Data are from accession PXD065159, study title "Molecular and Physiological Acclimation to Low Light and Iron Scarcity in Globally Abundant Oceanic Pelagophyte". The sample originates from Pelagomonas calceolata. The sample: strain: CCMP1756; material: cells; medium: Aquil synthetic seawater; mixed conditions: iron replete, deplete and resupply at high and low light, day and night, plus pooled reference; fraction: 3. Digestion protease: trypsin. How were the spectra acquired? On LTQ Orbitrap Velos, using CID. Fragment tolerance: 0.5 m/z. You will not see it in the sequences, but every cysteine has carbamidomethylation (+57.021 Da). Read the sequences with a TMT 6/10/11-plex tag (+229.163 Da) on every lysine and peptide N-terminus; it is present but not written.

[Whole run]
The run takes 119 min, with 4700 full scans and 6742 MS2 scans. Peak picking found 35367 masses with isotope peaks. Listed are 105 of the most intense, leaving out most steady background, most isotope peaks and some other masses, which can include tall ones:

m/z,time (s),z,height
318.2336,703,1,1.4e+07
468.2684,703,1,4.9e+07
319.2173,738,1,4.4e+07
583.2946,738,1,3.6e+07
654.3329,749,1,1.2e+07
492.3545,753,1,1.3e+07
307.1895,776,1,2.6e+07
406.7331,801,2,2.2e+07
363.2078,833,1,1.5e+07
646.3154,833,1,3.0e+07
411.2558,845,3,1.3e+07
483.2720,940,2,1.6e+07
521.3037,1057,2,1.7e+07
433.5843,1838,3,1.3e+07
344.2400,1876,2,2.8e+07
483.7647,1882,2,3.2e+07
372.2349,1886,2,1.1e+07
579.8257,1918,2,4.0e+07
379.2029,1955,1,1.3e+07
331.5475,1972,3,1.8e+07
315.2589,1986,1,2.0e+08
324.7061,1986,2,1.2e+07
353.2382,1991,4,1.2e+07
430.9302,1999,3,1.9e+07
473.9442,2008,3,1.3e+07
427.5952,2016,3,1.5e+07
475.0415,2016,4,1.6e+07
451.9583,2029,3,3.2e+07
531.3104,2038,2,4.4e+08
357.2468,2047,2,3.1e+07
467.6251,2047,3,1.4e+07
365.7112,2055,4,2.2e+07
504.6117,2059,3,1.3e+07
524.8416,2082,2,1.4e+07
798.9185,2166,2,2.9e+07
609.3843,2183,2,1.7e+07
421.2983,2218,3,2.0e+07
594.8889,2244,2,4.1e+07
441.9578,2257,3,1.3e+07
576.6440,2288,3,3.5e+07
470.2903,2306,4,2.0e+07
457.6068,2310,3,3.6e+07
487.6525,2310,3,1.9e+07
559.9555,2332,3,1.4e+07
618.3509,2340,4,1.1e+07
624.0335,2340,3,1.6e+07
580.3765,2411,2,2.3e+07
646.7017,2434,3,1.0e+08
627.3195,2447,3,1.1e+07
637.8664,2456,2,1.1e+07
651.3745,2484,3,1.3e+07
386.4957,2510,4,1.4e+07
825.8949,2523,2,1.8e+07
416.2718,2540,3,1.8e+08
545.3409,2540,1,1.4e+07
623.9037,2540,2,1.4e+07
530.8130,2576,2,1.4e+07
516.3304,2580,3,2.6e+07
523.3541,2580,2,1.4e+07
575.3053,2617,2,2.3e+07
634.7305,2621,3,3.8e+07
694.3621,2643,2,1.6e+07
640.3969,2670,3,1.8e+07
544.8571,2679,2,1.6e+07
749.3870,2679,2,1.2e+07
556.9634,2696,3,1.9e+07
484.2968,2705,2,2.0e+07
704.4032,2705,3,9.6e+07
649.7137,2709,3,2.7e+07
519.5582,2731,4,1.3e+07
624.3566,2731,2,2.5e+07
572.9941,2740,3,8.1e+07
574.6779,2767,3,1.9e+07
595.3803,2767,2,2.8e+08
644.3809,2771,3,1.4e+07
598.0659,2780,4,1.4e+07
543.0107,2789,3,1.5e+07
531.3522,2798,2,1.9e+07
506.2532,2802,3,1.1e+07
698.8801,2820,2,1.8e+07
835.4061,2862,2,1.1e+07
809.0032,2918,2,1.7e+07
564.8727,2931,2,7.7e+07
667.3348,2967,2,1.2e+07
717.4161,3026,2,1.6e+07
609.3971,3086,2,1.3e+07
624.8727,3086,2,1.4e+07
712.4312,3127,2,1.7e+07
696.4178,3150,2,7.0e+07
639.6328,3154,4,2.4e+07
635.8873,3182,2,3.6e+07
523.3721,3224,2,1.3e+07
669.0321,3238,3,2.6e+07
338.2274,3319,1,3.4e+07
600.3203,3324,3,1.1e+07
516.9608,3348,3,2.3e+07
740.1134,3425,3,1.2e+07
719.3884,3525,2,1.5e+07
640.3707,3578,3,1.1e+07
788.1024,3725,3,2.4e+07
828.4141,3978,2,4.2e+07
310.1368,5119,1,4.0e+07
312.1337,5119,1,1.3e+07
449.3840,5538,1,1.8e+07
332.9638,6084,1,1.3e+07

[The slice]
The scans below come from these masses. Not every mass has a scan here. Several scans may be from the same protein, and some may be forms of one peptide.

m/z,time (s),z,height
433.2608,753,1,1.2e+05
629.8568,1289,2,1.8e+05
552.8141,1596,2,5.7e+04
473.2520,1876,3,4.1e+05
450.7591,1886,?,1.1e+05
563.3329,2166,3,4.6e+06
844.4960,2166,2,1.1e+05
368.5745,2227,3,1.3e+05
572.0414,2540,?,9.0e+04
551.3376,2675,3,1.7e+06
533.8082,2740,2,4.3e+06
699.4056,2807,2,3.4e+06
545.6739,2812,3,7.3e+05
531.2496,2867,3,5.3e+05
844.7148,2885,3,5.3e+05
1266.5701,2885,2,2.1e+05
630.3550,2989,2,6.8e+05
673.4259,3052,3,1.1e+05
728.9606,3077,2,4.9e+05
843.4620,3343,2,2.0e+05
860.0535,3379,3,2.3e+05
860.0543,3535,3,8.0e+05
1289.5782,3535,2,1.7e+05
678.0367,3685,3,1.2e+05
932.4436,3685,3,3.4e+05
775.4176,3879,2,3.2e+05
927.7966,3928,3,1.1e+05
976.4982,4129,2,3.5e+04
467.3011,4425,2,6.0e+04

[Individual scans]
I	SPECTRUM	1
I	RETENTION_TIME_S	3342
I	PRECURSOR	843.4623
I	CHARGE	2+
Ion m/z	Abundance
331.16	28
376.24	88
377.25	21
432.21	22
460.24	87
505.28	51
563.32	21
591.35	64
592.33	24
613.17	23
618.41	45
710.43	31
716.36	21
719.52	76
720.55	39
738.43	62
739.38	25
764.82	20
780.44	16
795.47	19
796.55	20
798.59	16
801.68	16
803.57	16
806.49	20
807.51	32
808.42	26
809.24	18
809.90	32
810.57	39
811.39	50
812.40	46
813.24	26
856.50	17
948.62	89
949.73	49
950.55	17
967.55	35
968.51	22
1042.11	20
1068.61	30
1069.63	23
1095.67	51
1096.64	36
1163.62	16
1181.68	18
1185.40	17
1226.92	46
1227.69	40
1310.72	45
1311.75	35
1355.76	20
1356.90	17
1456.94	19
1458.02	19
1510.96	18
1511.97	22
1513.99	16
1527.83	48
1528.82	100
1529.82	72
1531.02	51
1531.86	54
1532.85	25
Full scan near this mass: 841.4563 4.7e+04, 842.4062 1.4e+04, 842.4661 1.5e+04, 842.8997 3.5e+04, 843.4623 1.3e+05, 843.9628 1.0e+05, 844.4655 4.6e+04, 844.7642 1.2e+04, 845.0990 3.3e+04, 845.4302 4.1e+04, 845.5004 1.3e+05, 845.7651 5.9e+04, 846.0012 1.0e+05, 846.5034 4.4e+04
Labelled peaks: 331.16: b1+, 376.24: y1+, 377.25: y1+ M+1, 432.21: a2+, 460.24: b2+, 505.28: y2+, 563.32: a3+, 591.35: b3+, 592.33: b3+ M+1, 618.41: y3+, 710.43: a4+, 719.52: y4+, 720.55: y4+ M+1, 738.43: b4+, 739.38: b4+ M+1, 948.62: y6+, 949.73: y6+ M+1, 967.55: b6+, 968.51: b6+ M+1, 1068.61: b7+, 1069.63: b7+ M+1, 1095.67: y7+, 1096.64: y7+ M+1, 1163.62: b8-H2O+, 1181.68: b8+, 1310.72: b9+, 1311.75: b9+ M+1, 1355.76: y9+, 1356.90: y9+ M+1
Peptide matches: {"TEMFTQTLEK": "near certain, 99%"}
From: WW domain-containing protein (PECAL_1P28880, A0A8J2SA74)

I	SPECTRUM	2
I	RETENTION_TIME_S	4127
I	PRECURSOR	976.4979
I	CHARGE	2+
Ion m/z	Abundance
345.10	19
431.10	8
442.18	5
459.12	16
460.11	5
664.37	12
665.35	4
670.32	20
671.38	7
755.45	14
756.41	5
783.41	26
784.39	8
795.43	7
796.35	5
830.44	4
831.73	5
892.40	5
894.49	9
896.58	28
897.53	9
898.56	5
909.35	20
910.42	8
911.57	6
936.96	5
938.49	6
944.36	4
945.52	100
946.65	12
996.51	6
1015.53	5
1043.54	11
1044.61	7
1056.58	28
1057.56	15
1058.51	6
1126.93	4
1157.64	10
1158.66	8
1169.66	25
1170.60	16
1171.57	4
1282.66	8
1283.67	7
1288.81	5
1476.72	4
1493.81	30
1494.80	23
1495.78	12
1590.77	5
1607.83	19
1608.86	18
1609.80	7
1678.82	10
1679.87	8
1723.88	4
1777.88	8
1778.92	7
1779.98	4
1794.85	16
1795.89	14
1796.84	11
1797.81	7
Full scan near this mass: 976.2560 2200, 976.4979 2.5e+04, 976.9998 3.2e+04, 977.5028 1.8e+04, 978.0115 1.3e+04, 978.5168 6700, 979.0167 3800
Labelled peaks: 345.10: b1+, 442.18: b2-NH3+, 459.12: b2+, 460.11: b2+ M+1, 664.37: y6+, 665.35: y6+ M+1, 670.32: b4+, 671.38: b4+ M+1, 755.45: a5+, 783.41: b5+, 784.39: b5+ M+1, 795.43: y7+, 892.40: y8-NH3+, 896.58: b6+, 897.53: b6+ M+1, 909.35: y8+, 910.42: y8+ M+1, 1015.53: a7+, 1043.54: b7+, 1044.61: b7+ M+1, 1056.58: y9+, 1057.56: y9+ M+1, 1157.64: b8+, 1158.66: b8+ M+1, 1169.66: y10+, 1170.60: y10+ M+1, 1282.66: y11+, 1283.67: y11+ M+1, 1288.81: b9+, 1476.72: y13-NH3+, 1493.81: y13+, 1494.80: y13+ M+1, 1590.77: y14-NH3+, 1607.83: y14+, 1608.86: y14+ M+1, 1678.82: b13+, 1679.87: b13+ M+1, 1777.88: b14+, 1778.92: b14+ M+1
Peptide matches: {"DNPNLLFNMGGFEVR": "near certain, 99%"}
From: MPN domain-containing protein (PCAL00307_LOCUS4599, A0A7S3ZNT2)

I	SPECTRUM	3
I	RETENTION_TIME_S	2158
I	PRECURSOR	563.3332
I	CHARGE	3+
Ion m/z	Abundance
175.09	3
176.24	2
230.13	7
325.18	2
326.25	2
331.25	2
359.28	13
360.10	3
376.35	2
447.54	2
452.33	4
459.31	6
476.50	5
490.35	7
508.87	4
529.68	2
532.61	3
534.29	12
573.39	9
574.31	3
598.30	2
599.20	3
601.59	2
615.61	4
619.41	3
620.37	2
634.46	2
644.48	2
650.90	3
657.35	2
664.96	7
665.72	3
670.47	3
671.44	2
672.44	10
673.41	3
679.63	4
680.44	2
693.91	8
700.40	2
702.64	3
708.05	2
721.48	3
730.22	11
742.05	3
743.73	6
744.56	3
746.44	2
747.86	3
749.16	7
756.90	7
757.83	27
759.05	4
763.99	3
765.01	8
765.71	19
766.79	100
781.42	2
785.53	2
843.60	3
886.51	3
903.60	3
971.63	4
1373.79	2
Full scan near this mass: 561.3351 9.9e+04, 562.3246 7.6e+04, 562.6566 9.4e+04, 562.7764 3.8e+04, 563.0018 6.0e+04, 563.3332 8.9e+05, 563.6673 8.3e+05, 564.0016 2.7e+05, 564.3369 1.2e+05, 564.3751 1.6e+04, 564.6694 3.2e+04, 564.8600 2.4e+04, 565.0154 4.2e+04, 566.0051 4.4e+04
Labelled peaks: 175.09: y1+, 331.25: b1+, 359.28: y4++, 452.33: y6++, 459.31: b2+, 508.87: y7++, 573.39: b3+, 574.31: b3+ M+1, 615.61: y9++, 664.96: b8++, 672.44: b4+, 673.41: b4+ M+1, 679.63: y10++, 693.91: b9++, 757.83: b10++, 785.53: b5+, 903.60: y6+, 971.63: b7+
Peptide matches: {"TQNVLGEKGQR": "near certain, 99%"}
From: 40S ribosomal protein S3 (PCAL00307_LOCUS21787, A0A7S4EDU1)

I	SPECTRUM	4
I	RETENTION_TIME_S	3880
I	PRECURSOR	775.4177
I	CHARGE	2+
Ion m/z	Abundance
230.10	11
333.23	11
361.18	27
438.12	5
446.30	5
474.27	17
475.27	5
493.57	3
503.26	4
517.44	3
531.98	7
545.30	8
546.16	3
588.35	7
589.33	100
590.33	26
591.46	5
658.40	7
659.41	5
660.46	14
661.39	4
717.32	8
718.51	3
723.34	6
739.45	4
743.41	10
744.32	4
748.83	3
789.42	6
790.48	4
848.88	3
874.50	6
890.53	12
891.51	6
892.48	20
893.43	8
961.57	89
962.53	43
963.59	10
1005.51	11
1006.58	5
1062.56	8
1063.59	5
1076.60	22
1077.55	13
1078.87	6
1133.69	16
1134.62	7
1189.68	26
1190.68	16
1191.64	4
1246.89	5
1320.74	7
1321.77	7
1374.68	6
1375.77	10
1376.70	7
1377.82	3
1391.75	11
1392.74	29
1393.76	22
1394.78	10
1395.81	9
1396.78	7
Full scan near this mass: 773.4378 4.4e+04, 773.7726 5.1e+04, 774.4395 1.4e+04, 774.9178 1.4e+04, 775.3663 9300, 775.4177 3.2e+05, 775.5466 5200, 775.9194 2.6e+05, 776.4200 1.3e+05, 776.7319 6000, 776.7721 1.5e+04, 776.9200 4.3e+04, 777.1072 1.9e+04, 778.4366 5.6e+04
Labelled peaks: 333.23: a1+, 361.18: b1+, 446.30: a2+, 474.27: b2+, 475.27: b2+ M+1, 545.30: y5+, 546.16: y5+ M+1, 589.33: b3+, 590.33: b3+ M+1, 658.40: y6+, 660.46: b4+, 661.39: b4+ M+1, 743.41: b5-H2O+, 744.32: b5-H2O+ M+1, 789.42: y7+, 874.50: b6-H2O+, 890.53: y8+, 891.51: y8+ M+1, 892.48: b6+, 893.43: b6+ M+1, 961.57: y9+, 962.53: y9+ M+1, 1005.51: b7+, 1006.58: b7+ M+1, 1062.56: b8+, 1063.59: b8+ M+1, 1076.60: y10+, 1077.55: y10+ M+1, 1133.69: b9+, 1134.62: b9+ M+1, 1189.68: y11+, 1190.68: y11+ M+1, 1375.77: b11+, 1376.70: b11+ M+1
Peptide matches: {"MIDATMLGAIER": "near certain, 99%"}
From: Coatomer subunit gamma (PECAL_3P18760, A0A8J2SPQ4)

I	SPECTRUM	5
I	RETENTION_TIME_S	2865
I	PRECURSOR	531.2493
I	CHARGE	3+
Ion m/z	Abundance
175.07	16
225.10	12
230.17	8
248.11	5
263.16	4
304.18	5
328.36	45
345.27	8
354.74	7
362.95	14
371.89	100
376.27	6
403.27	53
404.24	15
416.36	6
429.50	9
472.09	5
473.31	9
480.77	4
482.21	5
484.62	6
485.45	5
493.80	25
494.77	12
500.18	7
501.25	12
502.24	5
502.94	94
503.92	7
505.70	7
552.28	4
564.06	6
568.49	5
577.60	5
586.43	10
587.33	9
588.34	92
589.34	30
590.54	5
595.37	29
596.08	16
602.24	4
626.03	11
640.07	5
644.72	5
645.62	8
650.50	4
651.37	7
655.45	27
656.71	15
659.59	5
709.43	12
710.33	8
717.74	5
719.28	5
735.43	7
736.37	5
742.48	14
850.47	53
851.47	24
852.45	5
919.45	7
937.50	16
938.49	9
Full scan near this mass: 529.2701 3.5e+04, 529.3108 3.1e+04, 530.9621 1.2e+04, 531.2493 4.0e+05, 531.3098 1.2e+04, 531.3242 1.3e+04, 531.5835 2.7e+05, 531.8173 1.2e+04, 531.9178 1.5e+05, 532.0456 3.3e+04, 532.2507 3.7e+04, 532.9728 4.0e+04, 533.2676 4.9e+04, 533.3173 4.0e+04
Labelled peaks: 175.07: y1+, 304.18: y2+, 328.36: y5++, 362.95: y6-H2O++, 371.89: y6++, 403.27: y3+, 404.24: y3+ M+1, 416.36: b1+, 429.50: y7++, 473.31: b2+, 493.80: y8-H2O++, 501.25: y4-NH3+, 502.24: y4-NH3+ M+1, 502.94: y8++, 586.43: b8-H2O++, 588.34: b3+, 589.34: b3+ M+1, 595.37: b8++, 655.45: y5+, 709.43: b10++, 735.43: b4+, 742.48: y6+, 850.47: b5+, 851.47: b5+ M+1, 919.45: b6-H2O+, 937.50: b6+, 938.49: b6+ M+1
Peptide matches: {"WGDFDSHDVER": "near certain, 99%"}
From: MPN domain-containing protein (PCAL00307_LOCUS4599, A0A7S3ZNT2)

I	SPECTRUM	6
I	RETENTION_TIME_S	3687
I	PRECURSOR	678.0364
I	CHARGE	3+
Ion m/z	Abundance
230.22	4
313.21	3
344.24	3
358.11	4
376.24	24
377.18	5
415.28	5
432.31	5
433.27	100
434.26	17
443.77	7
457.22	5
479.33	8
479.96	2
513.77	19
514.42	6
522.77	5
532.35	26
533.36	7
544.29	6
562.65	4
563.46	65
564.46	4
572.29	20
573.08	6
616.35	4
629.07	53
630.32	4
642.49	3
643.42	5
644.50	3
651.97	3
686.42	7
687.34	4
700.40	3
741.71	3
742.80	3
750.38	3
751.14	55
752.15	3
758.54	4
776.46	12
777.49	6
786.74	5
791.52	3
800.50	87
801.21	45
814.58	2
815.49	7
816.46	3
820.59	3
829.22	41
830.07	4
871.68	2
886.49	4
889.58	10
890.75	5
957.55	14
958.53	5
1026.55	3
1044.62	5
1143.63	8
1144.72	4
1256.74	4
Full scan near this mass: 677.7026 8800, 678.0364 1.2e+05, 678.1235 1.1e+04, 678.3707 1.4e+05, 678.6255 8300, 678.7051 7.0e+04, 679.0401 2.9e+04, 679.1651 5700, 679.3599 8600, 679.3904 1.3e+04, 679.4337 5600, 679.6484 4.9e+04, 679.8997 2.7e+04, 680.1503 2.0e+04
Labelled peaks: 376.24: y1+, 377.18: y1+ M+1, 415.28: y2-H2O+, 433.27: y2+, 434.26: y2+ M+1, 479.33: b8++, 513.77: b9-H2O++, 522.77: b9++, 532.35: y3+, 533.36: y3+ M+1, 563.46: b10-H2O++, 572.29: b10++, 616.35: b4+, 629.07: b11++, 643.42: y4-H2O+, 686.42: b12++, 751.14: b13++, 758.54: y5-H2O+, 776.46: y5+, 777.49: y5+ M+1, 800.50: b14++, 815.49: b6+, 816.46: b6+ M+1, 829.22: b15++, 886.49: b7+, 889.58: y6+, 890.75: y6+ M+1, 957.55: b8+, 958.53: b8+ M+1, 1026.55: b9-H2O+, 1044.62: b9+, 1143.63: b10+, 1144.72: b10+ M+1, 1256.74: b11+
Peptide matches: {"ADAEAQAASVLDEVGK": "near certain, 99%"}
From: arginine--tRNA ligase (PCAL00307_LOCUS12335, A0A7S3ZX63)

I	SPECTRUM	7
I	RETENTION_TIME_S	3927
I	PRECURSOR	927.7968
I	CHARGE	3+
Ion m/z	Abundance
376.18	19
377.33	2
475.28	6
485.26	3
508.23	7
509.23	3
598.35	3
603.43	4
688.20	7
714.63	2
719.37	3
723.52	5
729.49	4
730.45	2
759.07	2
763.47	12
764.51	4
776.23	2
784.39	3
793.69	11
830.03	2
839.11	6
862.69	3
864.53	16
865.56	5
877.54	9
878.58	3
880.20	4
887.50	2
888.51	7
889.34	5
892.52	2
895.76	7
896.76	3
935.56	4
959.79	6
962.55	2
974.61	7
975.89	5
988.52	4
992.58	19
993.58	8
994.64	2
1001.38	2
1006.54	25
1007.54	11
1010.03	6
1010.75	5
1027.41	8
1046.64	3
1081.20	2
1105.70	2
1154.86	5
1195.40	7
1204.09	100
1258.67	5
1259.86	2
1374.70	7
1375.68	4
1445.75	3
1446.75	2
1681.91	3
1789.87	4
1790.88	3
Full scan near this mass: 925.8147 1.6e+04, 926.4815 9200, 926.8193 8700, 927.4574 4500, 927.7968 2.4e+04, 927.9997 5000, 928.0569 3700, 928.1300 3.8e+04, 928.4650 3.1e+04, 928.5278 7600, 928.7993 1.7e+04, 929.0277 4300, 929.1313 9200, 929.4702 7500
Labelled peaks: 376.18: y1+, 377.33: y1+ M+1, 475.28: y2+, 508.23: b2+, 509.23: b2+ M+1, 603.43: y3+, 719.37: b4+, 723.52: b11++, 763.47: y4+, 764.51: y4+ M+1, 830.03: b13-H2O++, 839.11: b13++, 864.53: y5+, 865.56: y5+ M+1, 877.54: a5+, 887.50: b5-H2O+, 935.56: y6+, 974.61: y7-H2O+, 988.52: b6-H2O+, 992.58: y7+, 993.58: y7+ M+1, 1006.54: b6+, 1007.54: b6+ M+1, 1010.03: b17++, 1105.70: y8+, 1258.67: b9-NH3+, 1259.86: b9-NH3+ M+1, 1374.70: b10+, 1375.68: b10+ M+1, 1445.75: b11+, 1446.75: b11+ M+1, 1789.87: b14+, 1790.88: b14+ M+1
Peptide matches: {"YDPNWTPDGVACALGATCQVK": "near certain, 99%"}
From: Uncharacterized protein (PCAL00307_LOCUS14862, A0A7S4EA61)

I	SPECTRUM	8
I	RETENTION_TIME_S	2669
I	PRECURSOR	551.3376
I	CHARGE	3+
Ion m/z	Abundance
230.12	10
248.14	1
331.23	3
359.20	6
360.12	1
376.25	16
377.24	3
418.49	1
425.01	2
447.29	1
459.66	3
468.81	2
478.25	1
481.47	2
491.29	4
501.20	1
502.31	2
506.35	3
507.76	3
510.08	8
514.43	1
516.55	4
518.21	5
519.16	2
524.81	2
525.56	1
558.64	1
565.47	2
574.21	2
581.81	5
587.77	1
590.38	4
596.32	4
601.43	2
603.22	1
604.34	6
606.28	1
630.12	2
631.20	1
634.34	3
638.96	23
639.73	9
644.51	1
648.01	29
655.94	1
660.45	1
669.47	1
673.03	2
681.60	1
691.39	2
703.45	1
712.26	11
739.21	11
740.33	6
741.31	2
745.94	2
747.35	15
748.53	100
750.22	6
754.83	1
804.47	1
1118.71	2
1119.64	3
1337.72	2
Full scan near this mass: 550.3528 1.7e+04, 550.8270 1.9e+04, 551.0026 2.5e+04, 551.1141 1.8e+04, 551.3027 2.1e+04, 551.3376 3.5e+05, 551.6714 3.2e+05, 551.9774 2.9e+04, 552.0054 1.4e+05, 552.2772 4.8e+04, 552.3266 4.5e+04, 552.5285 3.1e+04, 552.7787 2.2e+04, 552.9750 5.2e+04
Labelled peaks: 331.23: a1+, 376.25: y1+, 377.24: y1+ M+1, 481.47: y4++, 491.29: y2+, 506.35: b2+, 510.08: y5++, 574.21: y6++, 634.34: b3+, 638.96: b7++, 691.39: b4+, 804.47: b5+
Peptide matches: {"EFQGLKDK": "near certain, 99%"}
From: Coatomer subunit gamma (PECAL_3P18760, A0A8J2SPQ4)

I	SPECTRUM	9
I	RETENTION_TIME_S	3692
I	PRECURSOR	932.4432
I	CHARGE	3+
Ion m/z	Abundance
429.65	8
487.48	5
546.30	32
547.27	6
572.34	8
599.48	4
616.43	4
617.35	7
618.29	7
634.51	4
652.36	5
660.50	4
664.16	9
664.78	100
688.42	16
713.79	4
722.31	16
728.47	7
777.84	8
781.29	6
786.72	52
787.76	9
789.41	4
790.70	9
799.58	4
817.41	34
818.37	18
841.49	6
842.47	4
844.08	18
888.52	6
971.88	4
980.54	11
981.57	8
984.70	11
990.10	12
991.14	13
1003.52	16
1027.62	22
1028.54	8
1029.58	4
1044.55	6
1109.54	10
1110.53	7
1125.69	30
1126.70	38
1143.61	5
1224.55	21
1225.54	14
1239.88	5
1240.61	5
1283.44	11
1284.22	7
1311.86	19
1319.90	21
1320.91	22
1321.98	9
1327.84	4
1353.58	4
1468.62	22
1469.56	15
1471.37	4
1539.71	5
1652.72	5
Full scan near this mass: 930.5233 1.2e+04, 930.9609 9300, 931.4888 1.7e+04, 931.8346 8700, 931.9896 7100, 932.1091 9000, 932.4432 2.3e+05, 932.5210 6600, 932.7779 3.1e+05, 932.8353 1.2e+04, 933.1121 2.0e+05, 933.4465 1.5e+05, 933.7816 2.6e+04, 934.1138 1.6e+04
Labelled peaks: 487.48: y4+, 546.30: b4+, 547.27: b4+ M+1, 572.34: y10++, 616.43: y5+, 617.35: b5+, 664.78: y12++, 688.42: b6+, 722.31: y13++, 728.47: y6-NH3+, 786.72: y14++, 817.41: b7+, 818.37: b7+ M+1, 841.49: y7-NH3+, 842.47: y7-NH3+ M+1, 844.08: y15++, 980.54: b8+, 981.57: b8+ M+1, 990.10: y17++, 1027.62: y9-NH3+, 1028.54: y9-NH3+ M+1, 1044.55: y9+, 1109.54: b9+, 1110.53: b9+ M+1, 1125.69: y20++, 1126.70: y10-NH3+, 1143.61: y10+, 1224.55: b10+, 1225.54: b10+ M+1, 1327.84: y12+, 1353.58: b11+, 1468.62: b12+, 1469.56: b12+ M+1, 1539.71: b13+, 1652.72: b14+
Peptide matches: {"SGGDAAEYEDEDALVGELEEVRGR": "near certain, 99%"}
From: Hsp90 chaperone protein kinase-targeting subunit (PECAL_1P32560, A0A8J2SBH0)

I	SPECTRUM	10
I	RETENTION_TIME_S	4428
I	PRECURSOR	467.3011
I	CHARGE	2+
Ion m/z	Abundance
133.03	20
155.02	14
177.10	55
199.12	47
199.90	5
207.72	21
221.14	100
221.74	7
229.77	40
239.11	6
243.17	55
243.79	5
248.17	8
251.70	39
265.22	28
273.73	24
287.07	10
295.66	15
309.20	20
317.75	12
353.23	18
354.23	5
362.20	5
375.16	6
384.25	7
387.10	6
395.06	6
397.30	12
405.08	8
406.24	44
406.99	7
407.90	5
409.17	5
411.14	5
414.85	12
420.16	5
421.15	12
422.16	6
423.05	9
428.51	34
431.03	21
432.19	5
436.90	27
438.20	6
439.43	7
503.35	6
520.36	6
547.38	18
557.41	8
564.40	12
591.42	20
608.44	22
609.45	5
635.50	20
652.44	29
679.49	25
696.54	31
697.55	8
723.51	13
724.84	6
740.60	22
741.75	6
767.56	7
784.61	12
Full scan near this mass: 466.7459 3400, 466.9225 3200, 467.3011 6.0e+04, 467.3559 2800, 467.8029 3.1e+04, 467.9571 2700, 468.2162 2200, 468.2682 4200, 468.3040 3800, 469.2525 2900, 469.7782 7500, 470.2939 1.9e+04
Labelled peaks: none made
Peptide matches: not identified

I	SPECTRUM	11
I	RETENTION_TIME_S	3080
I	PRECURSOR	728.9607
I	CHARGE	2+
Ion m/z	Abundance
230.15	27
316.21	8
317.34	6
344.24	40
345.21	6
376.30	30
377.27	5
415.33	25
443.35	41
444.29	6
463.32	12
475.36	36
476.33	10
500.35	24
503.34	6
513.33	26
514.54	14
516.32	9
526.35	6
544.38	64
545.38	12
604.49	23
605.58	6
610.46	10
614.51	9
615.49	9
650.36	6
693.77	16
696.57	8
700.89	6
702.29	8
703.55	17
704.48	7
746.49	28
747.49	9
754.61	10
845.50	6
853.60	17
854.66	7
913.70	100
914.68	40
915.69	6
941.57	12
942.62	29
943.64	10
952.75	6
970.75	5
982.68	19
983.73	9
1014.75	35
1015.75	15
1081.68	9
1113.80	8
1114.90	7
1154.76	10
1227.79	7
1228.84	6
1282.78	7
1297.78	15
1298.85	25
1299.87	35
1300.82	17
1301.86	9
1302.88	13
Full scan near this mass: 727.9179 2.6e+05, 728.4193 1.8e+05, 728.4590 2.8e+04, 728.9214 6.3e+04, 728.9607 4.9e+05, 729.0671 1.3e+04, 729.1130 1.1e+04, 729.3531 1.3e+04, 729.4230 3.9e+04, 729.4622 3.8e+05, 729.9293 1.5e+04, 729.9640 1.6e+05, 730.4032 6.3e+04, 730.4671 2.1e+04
Labelled peaks: 316.21: a1+, 344.24: b1+, 376.30: y1+, 377.27: y1+ M+1, 415.33: a2+, 443.35: b2+, 444.29: b2+ M+1, 475.36: y2+, 476.33: y2+ M+1, 516.32: a3+, 526.35: b3-H2O+, 544.38: b3+, 545.38: b3+ M+1, 604.49: y3+, 605.58: y3+ M+1, 703.55: y4+, 704.48: y4+ M+1, 754.61: b5+, 853.60: b6+, 854.66: b6+ M+1, 913.70: y6+, 914.68: y6+ M+1, 982.68: b7+, 983.73: b7+ M+1, 1014.75: y7+, 1015.75: y7+ M+1, 1081.68: b8+, 1113.80: y8+, 1114.90: y8+ M+1
Peptide matches: {"NVTPLVEVK": "near certain, 99%"}
From: Small ribosomal subunit protein uS7 domain-containing protein (PCAL00307_LOCUS3162, A0A7S3ZMH5)

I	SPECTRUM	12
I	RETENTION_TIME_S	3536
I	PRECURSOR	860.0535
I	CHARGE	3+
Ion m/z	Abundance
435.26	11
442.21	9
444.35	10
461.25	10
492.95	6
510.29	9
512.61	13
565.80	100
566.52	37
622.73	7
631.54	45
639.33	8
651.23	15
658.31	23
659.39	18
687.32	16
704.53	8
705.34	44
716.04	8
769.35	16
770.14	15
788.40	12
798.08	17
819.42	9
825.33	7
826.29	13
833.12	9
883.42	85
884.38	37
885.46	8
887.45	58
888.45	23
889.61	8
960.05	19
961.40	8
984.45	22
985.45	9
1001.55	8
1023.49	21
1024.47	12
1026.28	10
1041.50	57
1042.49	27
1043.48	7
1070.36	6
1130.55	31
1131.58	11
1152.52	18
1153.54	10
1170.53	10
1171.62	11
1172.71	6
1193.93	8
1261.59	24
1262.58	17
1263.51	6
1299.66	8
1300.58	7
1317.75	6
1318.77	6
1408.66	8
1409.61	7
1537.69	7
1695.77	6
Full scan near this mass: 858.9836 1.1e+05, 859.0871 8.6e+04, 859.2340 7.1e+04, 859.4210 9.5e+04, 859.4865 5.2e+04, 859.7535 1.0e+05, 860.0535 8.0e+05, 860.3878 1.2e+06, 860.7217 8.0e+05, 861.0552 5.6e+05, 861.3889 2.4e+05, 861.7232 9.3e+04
Labelled peaks: 442.21: y7++, 444.35: b6++, 461.25: b2+, 492.95: y8++, 510.29: y4+, 565.80: b8++, 631.54: b9++, 639.33: y5+, 687.32: b4+, 716.04: y12-H2O++, 769.35: b11++ or y6-NH3+, 788.40: b5+, 798.08: b12++, 883.42: y7+, 884.38: y7+ M+1, 887.45: b6+, 888.45: b6+ M+1, 961.40: b15-H2O++, 984.45: y8+, 985.45: y8+ M+1, 1001.55: b7+, 1023.49: y9-H2O+, 1041.50: y9+, 1042.49: y9+ M+1, 1130.55: b8+, 1131.58: b8+ M+1, 1152.52: y10-H2O+, 1153.54: y10-H2O+ M+1, 1170.53: y10+, 1261.59: b9+, 1262.58: b9+ M+1, 1299.66: y11-H2O+, 1317.75: y11+, 1318.77: y11+ M+1, 1408.66: b10+, 1409.61: b10+ M+1, 1537.69: b11+, 1695.77: b13+
Peptide matches: {"CAPETVNEMFEGTPM(ox)ESTFR": "near certain, 99%"}
From: Uncharacterized protein (PCAL00307_LOCUS15092, A0A7S4A083)

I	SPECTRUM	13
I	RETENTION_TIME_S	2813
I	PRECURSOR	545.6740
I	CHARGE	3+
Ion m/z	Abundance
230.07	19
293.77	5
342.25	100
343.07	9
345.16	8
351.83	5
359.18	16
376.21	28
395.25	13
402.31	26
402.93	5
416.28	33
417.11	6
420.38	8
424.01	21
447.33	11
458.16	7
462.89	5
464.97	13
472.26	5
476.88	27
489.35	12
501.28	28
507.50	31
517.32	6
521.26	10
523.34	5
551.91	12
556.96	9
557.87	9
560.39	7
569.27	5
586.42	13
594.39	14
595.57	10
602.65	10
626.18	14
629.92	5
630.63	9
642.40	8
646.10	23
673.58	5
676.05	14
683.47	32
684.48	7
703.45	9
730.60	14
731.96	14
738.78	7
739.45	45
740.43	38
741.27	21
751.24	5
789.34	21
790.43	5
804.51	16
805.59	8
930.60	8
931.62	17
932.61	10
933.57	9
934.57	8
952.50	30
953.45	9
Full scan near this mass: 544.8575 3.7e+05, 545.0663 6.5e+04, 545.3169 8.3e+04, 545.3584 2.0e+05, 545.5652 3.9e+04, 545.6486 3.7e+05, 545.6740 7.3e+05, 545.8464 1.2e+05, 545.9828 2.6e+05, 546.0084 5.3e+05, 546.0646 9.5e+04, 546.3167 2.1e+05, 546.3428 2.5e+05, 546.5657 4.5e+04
Labelled peaks: 345.16: b1+, 351.83: b2++, 359.18: y1-NH3+, 376.21: y1+, 402.93: y5++, 416.28: b3++, 464.97: b4++, 521.26: b5++, 523.34: y2+, 556.96: b6++, 594.39: y3+, 630.63: b7++, 646.10: y7++, 804.51: y5+, 805.59: y5+ M+1
Peptide matches: {"DKEPLAFK": "near certain, 99%"}
From: DUF3456 domain-containing protein (PECAL_1P23570, A0A8J2WF14)

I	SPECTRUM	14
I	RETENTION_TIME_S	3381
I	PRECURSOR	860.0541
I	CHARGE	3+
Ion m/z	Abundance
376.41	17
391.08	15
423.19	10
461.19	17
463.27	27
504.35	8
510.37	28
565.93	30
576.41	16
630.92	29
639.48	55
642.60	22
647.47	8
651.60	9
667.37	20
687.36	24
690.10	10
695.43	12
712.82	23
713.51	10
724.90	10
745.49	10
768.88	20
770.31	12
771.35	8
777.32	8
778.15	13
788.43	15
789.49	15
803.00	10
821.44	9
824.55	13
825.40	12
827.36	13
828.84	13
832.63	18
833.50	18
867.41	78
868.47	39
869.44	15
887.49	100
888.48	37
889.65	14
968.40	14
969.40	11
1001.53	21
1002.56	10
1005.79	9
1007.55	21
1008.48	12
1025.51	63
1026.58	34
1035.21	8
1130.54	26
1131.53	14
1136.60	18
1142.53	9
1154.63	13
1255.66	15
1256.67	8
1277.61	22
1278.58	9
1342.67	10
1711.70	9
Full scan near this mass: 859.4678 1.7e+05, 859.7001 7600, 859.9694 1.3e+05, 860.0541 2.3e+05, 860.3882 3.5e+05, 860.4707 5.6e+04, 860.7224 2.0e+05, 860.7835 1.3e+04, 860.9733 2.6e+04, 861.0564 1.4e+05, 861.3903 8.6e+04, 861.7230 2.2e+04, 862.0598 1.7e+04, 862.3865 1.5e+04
Same precursor as scan 12, but 3 min earlier. A modification may sit on another residue here, which would move the fragments between the two sites. Recurring here: scan 12's b2+, b4+, b5+, b6+, b7+, b8+, y4+ and y5+.
Labelled peaks: 423.19: y3+, 461.19: b2+, 510.37: y4+, 639.48: y5+, 651.60: y11++, 687.36: b4+, 712.82: b10++, 724.90: y12++, 770.31: y6+, 777.32: b11++, 788.43: b5+, 867.41: y7+, 868.47: y7+ M+1, 887.49: b6+, 888.48: b6+ M+1, 968.40: y8+, 969.40: y8+ M+1, 1001.53: b7+, 1002.56: b7+ M+1, 1025.51: y9+, 1026.58: y9+ M+1, 1035.21: b16++, 1130.54: b8+, 1131.53: b8+ M+1, 1154.63: y10+, 1277.61: b9+, 1278.58: b9+ M+1, 1711.70: b13+
Peptide matches: {"CAPETVNEM(ox)FEGTPMESTFR": "near certain, 99%"}
From: Uncharacterized protein (PCAL00307_LOCUS15092, A0A7S4A083)

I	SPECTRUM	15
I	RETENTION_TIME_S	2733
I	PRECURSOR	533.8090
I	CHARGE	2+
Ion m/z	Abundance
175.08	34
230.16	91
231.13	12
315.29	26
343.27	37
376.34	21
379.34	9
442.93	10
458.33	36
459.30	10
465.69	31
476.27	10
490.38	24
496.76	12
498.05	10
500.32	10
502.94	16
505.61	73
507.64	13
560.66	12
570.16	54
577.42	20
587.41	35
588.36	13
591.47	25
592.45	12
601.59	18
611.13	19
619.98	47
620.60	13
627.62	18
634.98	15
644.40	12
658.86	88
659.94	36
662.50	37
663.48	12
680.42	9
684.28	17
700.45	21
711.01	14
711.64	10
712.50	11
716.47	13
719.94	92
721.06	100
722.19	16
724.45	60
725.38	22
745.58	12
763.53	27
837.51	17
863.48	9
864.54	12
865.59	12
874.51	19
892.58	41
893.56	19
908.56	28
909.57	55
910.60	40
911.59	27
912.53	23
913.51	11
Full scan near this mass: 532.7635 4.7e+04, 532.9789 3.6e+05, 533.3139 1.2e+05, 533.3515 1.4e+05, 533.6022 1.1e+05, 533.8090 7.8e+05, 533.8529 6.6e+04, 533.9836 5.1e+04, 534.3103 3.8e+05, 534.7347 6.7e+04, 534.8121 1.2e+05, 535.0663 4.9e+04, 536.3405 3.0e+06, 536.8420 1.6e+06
Labelled peaks: 175.08: y1+, 315.29: a1+, 343.27: b1+, 476.27: y4+, 490.38: b2+, 577.42: y5+, 591.47: b3+, 592.45: b3+ M+1, 644.40: b4-H2O+, 662.50: b4+, 663.48: b4+ M+1, 724.45: y6+, 725.38: y6+ M+1, 745.58: b5-H2O+, 763.53: b5+, 874.51: b6-H2O+, 892.58: b6+, 893.56: b6+ M+1
Peptide matches: {"IFTATER": "very likely, 90%"}
From: Uncharacterized protein (PECAL_1P01290, A0A8J2SAG0)

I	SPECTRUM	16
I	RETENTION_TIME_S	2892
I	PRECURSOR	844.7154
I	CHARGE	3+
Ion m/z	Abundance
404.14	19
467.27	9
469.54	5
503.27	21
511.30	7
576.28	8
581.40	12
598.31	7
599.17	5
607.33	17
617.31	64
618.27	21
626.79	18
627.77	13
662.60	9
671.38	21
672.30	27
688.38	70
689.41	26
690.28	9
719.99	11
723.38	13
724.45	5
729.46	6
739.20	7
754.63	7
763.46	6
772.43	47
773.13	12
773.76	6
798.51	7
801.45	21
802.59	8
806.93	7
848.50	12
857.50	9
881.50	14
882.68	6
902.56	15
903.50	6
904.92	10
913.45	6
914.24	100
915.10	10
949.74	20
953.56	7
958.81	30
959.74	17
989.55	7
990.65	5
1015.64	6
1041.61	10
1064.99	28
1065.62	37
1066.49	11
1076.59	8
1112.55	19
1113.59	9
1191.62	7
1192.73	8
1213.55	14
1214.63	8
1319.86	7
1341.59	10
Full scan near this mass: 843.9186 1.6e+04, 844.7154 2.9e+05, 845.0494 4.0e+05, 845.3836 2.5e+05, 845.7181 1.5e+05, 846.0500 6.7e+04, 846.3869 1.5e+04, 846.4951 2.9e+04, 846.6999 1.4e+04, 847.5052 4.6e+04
Labelled peaks: 404.14: y3+, 503.27: y4+, 576.28: b3+, 607.33: b9++, 617.31: y5+, 618.27: y5+ M+1, 671.38: b11++ or y6-NH3+, 688.38: y6+, 689.41: y6+ M+1, 719.99: b12-H2O++, 723.38: b4+, 724.45: b4+ M+1, 772.43: b13++, 801.45: y7+, 802.59: y7+ M+1, 806.93: b14-H2O++, 857.50: b15-H2O++, 881.50: b6+, 882.68: b6+ M+1, 902.56: y8+, 903.50: y8+ M+1, 914.24: b16-H2O++, 958.81: b17++, 989.55: y9+, 990.65: y9+ M+1, 1015.64: b18++, 1041.61: b7+, 1064.99: b19++, 1076.59: y10+, 1112.55: b8+, 1113.59: b8+ M+1, 1191.62: y11+, 1213.55: b9+, 1214.63: b9+ M+1, 1341.59: b11+
Peptide matches: {"CADFGTCATGADSSTLANVNDR": "near certain, 99%"}
From: ATP-dependent DNA ligase family profile domain-containing protein (PECAL_2P09040, A0A8J2SJX7)

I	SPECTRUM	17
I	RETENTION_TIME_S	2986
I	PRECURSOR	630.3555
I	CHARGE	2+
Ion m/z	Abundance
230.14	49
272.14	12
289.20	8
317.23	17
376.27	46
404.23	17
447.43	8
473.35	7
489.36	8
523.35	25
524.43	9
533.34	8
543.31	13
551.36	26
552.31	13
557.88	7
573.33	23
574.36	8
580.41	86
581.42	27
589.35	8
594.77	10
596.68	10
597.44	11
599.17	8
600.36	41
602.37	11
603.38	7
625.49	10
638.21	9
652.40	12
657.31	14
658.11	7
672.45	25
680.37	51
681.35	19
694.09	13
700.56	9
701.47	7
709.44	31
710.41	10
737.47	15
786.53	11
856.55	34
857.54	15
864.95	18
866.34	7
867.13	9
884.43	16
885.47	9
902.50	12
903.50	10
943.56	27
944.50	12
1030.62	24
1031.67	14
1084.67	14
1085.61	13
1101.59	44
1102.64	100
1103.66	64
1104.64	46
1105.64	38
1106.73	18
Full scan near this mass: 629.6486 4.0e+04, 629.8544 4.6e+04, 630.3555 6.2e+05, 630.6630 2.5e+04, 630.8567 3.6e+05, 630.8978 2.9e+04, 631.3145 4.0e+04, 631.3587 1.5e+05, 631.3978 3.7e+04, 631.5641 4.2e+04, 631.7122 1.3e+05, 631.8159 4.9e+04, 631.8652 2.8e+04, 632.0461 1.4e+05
Labelled peaks: 289.20: a1+, 317.23: b1+, 376.27: y1+ or a2+, 404.23: b2+, 523.35: y2+ or a3+, 533.34: b3-H2O+, 551.36: b3+, 580.41: y3+, 581.42: y3+ M+1, 652.40: a4+, 680.37: b4+, 681.35: b4+ M+1, 709.44: y4+, 710.41: y4+ M+1, 737.47: b5+, 856.55: y5+, 857.54: y5+ M+1, 866.34: b6-H2O+, 884.43: b6+, 885.47: b6+ M+1, 943.56: y6+, 944.50: y6+ M+1
Peptide matches: {"SSFEGFK": "near certain, 99%"}
From: PCI domain-containing protein (PCAL00307_LOCUS16173, A0A6S8WNT1)

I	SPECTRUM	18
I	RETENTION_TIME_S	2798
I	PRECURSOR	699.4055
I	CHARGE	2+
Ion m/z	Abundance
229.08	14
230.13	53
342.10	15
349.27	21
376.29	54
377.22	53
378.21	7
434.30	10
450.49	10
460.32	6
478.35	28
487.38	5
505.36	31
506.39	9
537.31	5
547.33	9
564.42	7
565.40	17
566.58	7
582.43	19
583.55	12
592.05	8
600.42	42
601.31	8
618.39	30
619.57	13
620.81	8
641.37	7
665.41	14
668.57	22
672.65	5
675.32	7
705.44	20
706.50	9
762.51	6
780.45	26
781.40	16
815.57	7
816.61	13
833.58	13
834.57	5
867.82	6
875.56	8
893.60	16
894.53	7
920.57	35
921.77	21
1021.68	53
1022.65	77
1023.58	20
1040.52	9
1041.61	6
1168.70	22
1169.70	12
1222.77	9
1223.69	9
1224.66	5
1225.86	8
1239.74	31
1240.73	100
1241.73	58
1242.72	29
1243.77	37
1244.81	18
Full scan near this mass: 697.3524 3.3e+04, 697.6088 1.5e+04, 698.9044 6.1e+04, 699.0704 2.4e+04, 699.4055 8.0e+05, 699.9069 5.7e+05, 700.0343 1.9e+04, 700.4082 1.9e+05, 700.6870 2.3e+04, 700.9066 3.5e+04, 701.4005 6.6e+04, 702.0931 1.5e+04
Labelled peaks: 349.27: a1+, 376.29: y1+, 460.32: b2-H2O+, 478.35: b2+, 487.38: y2-H2O+, 505.36: y2+, 506.39: y2+ M+1, 537.31: a3+, 547.33: b3-H2O+, 565.40: b3+, 566.58: b3+ M+1, 600.42: y3-H2O+, 601.31: y3-H2O+ M+1, 618.39: y3+, 619.57: y3+ M+1, 665.41: a4+, 675.32: b4-H2O+, 705.44: y4+, 706.50: y4+ M+1, 762.51: b5-H2O+, 780.45: b5+, 781.40: b5+ M+1, 815.57: y5-H2O+, 833.58: y5+, 834.57: y5+ M+1, 875.56: b6-H2O+, 893.60: b6+, 894.53: b6+ M+1, 920.57: y6+, 921.77: y6+ M+1, 1021.68: y7+, 1022.65: b7+, 1023.58: b7+ M+1
Peptide matches: {"FTSQSLEK": "near certain, 99%"}
From: Uncharacterized protein (PECAL_1P01290, A0A8J2SAG0)

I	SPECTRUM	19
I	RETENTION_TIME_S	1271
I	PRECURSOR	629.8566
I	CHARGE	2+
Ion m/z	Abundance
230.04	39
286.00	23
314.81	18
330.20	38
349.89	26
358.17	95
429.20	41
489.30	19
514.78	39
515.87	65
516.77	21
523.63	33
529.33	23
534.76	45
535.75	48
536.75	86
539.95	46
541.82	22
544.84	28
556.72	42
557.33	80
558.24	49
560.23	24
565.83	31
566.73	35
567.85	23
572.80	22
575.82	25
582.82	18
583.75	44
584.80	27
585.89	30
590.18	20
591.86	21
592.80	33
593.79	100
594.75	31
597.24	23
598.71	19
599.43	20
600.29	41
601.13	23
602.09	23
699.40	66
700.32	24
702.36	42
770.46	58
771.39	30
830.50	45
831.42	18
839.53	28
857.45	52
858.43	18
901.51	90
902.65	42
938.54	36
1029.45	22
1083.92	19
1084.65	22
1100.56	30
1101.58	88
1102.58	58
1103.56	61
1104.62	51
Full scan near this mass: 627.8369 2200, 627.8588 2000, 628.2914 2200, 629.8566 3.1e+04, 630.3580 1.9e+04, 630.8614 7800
Labelled peaks: 330.20: a1+, 358.17: b1+, 429.20: b2+, 489.30: y4+, 529.33: a3+, 557.33: b3+, 560.23: y5+, 699.40: b5+, 700.32: b5+ M+1, 702.36: y7+, 770.46: b6+, 771.39: b6+ M+1, 830.50: y8+, 831.42: y8+ M+1, 839.53: b7-H2O+, 857.45: b7+, 858.43: b7+ M+1, 901.51: y9+, 902.65: y9+ M+1, 938.54: b8-H2O+, 1084.65: b9+
Peptide matches: {"QAQAAASVQR": "near certain, 99%"}
From: Band 7 domain-containing protein (PECAL_3P14580, A0A8J2SIJ5)

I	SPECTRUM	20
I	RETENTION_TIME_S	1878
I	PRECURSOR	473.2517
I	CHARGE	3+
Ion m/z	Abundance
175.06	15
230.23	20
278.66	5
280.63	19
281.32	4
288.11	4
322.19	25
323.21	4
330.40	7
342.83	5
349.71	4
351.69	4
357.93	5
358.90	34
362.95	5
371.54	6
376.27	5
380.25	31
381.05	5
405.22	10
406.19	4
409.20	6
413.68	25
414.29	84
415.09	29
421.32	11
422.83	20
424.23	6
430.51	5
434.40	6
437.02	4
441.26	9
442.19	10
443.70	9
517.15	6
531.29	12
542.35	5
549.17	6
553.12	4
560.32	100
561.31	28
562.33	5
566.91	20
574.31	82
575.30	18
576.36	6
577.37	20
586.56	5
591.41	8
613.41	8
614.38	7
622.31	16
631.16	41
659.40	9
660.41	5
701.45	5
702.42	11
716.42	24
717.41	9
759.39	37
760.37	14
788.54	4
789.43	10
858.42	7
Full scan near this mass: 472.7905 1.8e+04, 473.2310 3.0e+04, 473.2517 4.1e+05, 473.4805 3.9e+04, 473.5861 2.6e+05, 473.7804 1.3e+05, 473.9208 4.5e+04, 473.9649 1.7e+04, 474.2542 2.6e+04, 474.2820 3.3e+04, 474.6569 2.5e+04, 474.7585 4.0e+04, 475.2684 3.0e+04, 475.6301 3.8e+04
Labelled peaks: 175.06: y1+, 230.23: y3++ or b2++, 280.63: y4++, 322.19: y2+, 358.90: y6++, 380.25: b5++, 413.68: y7-H2O++, 422.83: y7++, 441.26: b2-H2O+ or y3-H2O+, 442.19: y3-NH3+ or b2-NH3+, 542.35: y4-H2O+, 560.32: y4+, 561.31: y4+ M+1, 574.31: b3+, 575.30: b3+ M+1, 622.31: b9++, 659.40: y5+, 660.41: y5+ M+1, 702.42: b4+, 716.42: y6+, 717.41: y6+ M+1, 759.39: b5+, 760.37: b5+ M+1, 858.42: b6+
Peptide matches: {"QTDQGVTHFR": "near certain, 99%"}
From: MPN domain-containing protein (PCAL00307_LOCUS4599, A0A7S3ZNT2)

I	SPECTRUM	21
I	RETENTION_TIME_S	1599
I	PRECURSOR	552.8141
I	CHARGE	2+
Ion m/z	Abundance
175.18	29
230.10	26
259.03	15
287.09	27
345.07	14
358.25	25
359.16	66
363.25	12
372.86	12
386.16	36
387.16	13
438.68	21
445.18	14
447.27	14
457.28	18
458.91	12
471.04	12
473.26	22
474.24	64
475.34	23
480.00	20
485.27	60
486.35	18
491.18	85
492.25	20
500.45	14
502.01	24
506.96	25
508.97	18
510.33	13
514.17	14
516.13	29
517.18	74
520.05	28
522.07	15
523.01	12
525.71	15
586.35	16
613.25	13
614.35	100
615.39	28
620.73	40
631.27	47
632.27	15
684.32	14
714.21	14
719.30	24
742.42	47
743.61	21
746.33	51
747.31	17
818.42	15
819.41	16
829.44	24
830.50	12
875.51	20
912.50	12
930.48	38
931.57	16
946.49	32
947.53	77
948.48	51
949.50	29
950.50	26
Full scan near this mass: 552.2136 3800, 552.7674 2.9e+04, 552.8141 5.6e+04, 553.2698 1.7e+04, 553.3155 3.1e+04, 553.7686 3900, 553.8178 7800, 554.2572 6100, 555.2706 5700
Labelled peaks: 175.18: y1+, 287.09: b1+, 358.25: a2+, 363.25: y3+, 386.16: b2+, 387.16: b2+ M+1, 457.28: a3+, 473.26: y4-H2O+, 485.27: b3+, 486.35: b3+ M+1, 491.18: y4+, 492.25: y4+ M+1, 586.35: a4+, 614.35: b4+, 615.39: b4+ M+1, 719.30: y6+, 742.42: b5+, 743.61: b5+ M+1, 818.42: y7+, 829.44: b6+, 830.50: b6+ M+1, 912.50: b7-H2O+, 930.48: b7+, 931.57: b7+ M+1
Peptide matches: {"GVVEQSTR": "near certain, 99%"}
From: WW domain-containing protein (PCAL00307_LOCUS12667, A0A7S3ZXJ4)

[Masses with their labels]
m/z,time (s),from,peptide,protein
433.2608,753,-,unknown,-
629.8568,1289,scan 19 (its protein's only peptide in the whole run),QAQAAASVQR,Band 7 domain-containing protein (A0A8J2SIJ5) (rests on one peptide)
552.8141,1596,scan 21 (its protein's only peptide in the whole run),GVVEQSTR,WW domain-containing protein (A0A7S3ZXJ4) (rests on one peptide)
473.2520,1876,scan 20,QTDQGVTHFR,MPN domain-containing protein (A0A7S3ZNT2)
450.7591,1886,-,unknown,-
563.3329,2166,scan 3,TQNVLGEKGQR,40S ribosomal protein S3 (A0A7S4EDU1)
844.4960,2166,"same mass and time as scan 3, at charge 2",TQNVLGEKGQR,40S ribosomal protein S3 (A0A7S4EDU1)
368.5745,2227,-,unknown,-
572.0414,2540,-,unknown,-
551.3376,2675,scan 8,EFQGLKDK,Coatomer subunit gamma (A0A8J2SPQ4)
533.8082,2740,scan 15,IFTATER,Uncharacterized protein (A0A8J2SAG0)
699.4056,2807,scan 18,FTSQSLEK,Uncharacterized protein (A0A8J2SAG0)
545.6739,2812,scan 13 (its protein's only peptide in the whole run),DKEPLAFK,DUF3456 domain-containing protein (A0A8J2WF14) (rests on one peptide)
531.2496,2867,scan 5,WGDFDSHDVER,MPN domain-containing protein (A0A7S3ZNT2)
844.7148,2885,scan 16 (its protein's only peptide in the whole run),CADFGTCATGADSSTLANVNDR,ATP-dependent DNA ligase family profile domain-containing protein (A0A8J2SJX7) (rests on one peptide)
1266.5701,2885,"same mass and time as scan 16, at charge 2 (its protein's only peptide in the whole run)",CADFGTCATGADSSTLANVNDR,ATP-dependent DNA ligase family profile domain-containing protein (A0A8J2SJX7) (rests on one peptide)
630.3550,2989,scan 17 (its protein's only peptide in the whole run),SSFEGFK,PCI domain-containing protein (A0A6S8WNT1) (rests on one peptide)
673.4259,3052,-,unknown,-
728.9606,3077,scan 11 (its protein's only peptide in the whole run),NVTPLVEVK,Small ribosomal subunit protein uS7 domain-containing protein (A0A7S3ZMH5) (rests on one peptide)
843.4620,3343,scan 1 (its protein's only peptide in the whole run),TEMFTQTLEK,WW domain-containing protein (A0A8J2SA74) (rests on one peptide)
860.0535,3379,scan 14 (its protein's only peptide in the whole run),CAPETVNEM(ox)FEGTPMESTFR,Uncharacterized protein (A0A7S4A083) (rests on one peptide)
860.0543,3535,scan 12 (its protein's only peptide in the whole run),CAPETVNEMFEGTPM(ox)ESTFR,Uncharacterized protein (A0A7S4A083) (rests on one peptide)
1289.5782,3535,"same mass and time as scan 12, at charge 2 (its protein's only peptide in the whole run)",CAPETVNEMFEGTPM(ox)ESTFR,Uncharacterized protein (A0A7S4A083) (rests on one peptide)
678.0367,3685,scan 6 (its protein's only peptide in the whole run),ADAEAQAASVLDEVGK,arginine--tRNA ligase (A0A7S3ZX63) (rests on one peptide)
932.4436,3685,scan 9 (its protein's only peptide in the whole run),SGGDAAEYEDEDALVGELEEVRGR,Hsp90 chaperone protein kinase-targeting subunit (A0A8J2SBH0) (rests on one peptide)
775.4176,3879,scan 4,MIDATMLGAIER,Coatomer subunit gamma (A0A8J2SPQ4)
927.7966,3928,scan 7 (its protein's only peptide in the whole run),YDPNWTPDGVACALGATCQVK,Uncharacterized protein (A0A7S4EA61) (rests on one peptide)
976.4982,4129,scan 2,DNPNLLFNMGGFEVR,MPN domain-containing protein (A0A7S3ZNT2)
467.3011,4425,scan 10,unknown,-

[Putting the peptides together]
- Scans 2, 5 and 20: 3 peptides of MPN domain-containing protein (PCAL00307_LOCUS4599, A0A7S3ZNT2). These scans cover residues 1222-1236, 1386-1395 and 1709-1719 of its 2370 residues.
- Scans 4 and 8: 2 peptides of Coatomer subunit gamma (PECAL_3P18760, A0A8J2SPQ4). These scans cover residues 22-29 and 158-169 of its 940 residues.
- Scans 15 and 18: 2 peptides of Uncharacterized protein (PECAL_1P01290, A0A8J2SAG0). These scans cover residues 112-126 of its 232 residues.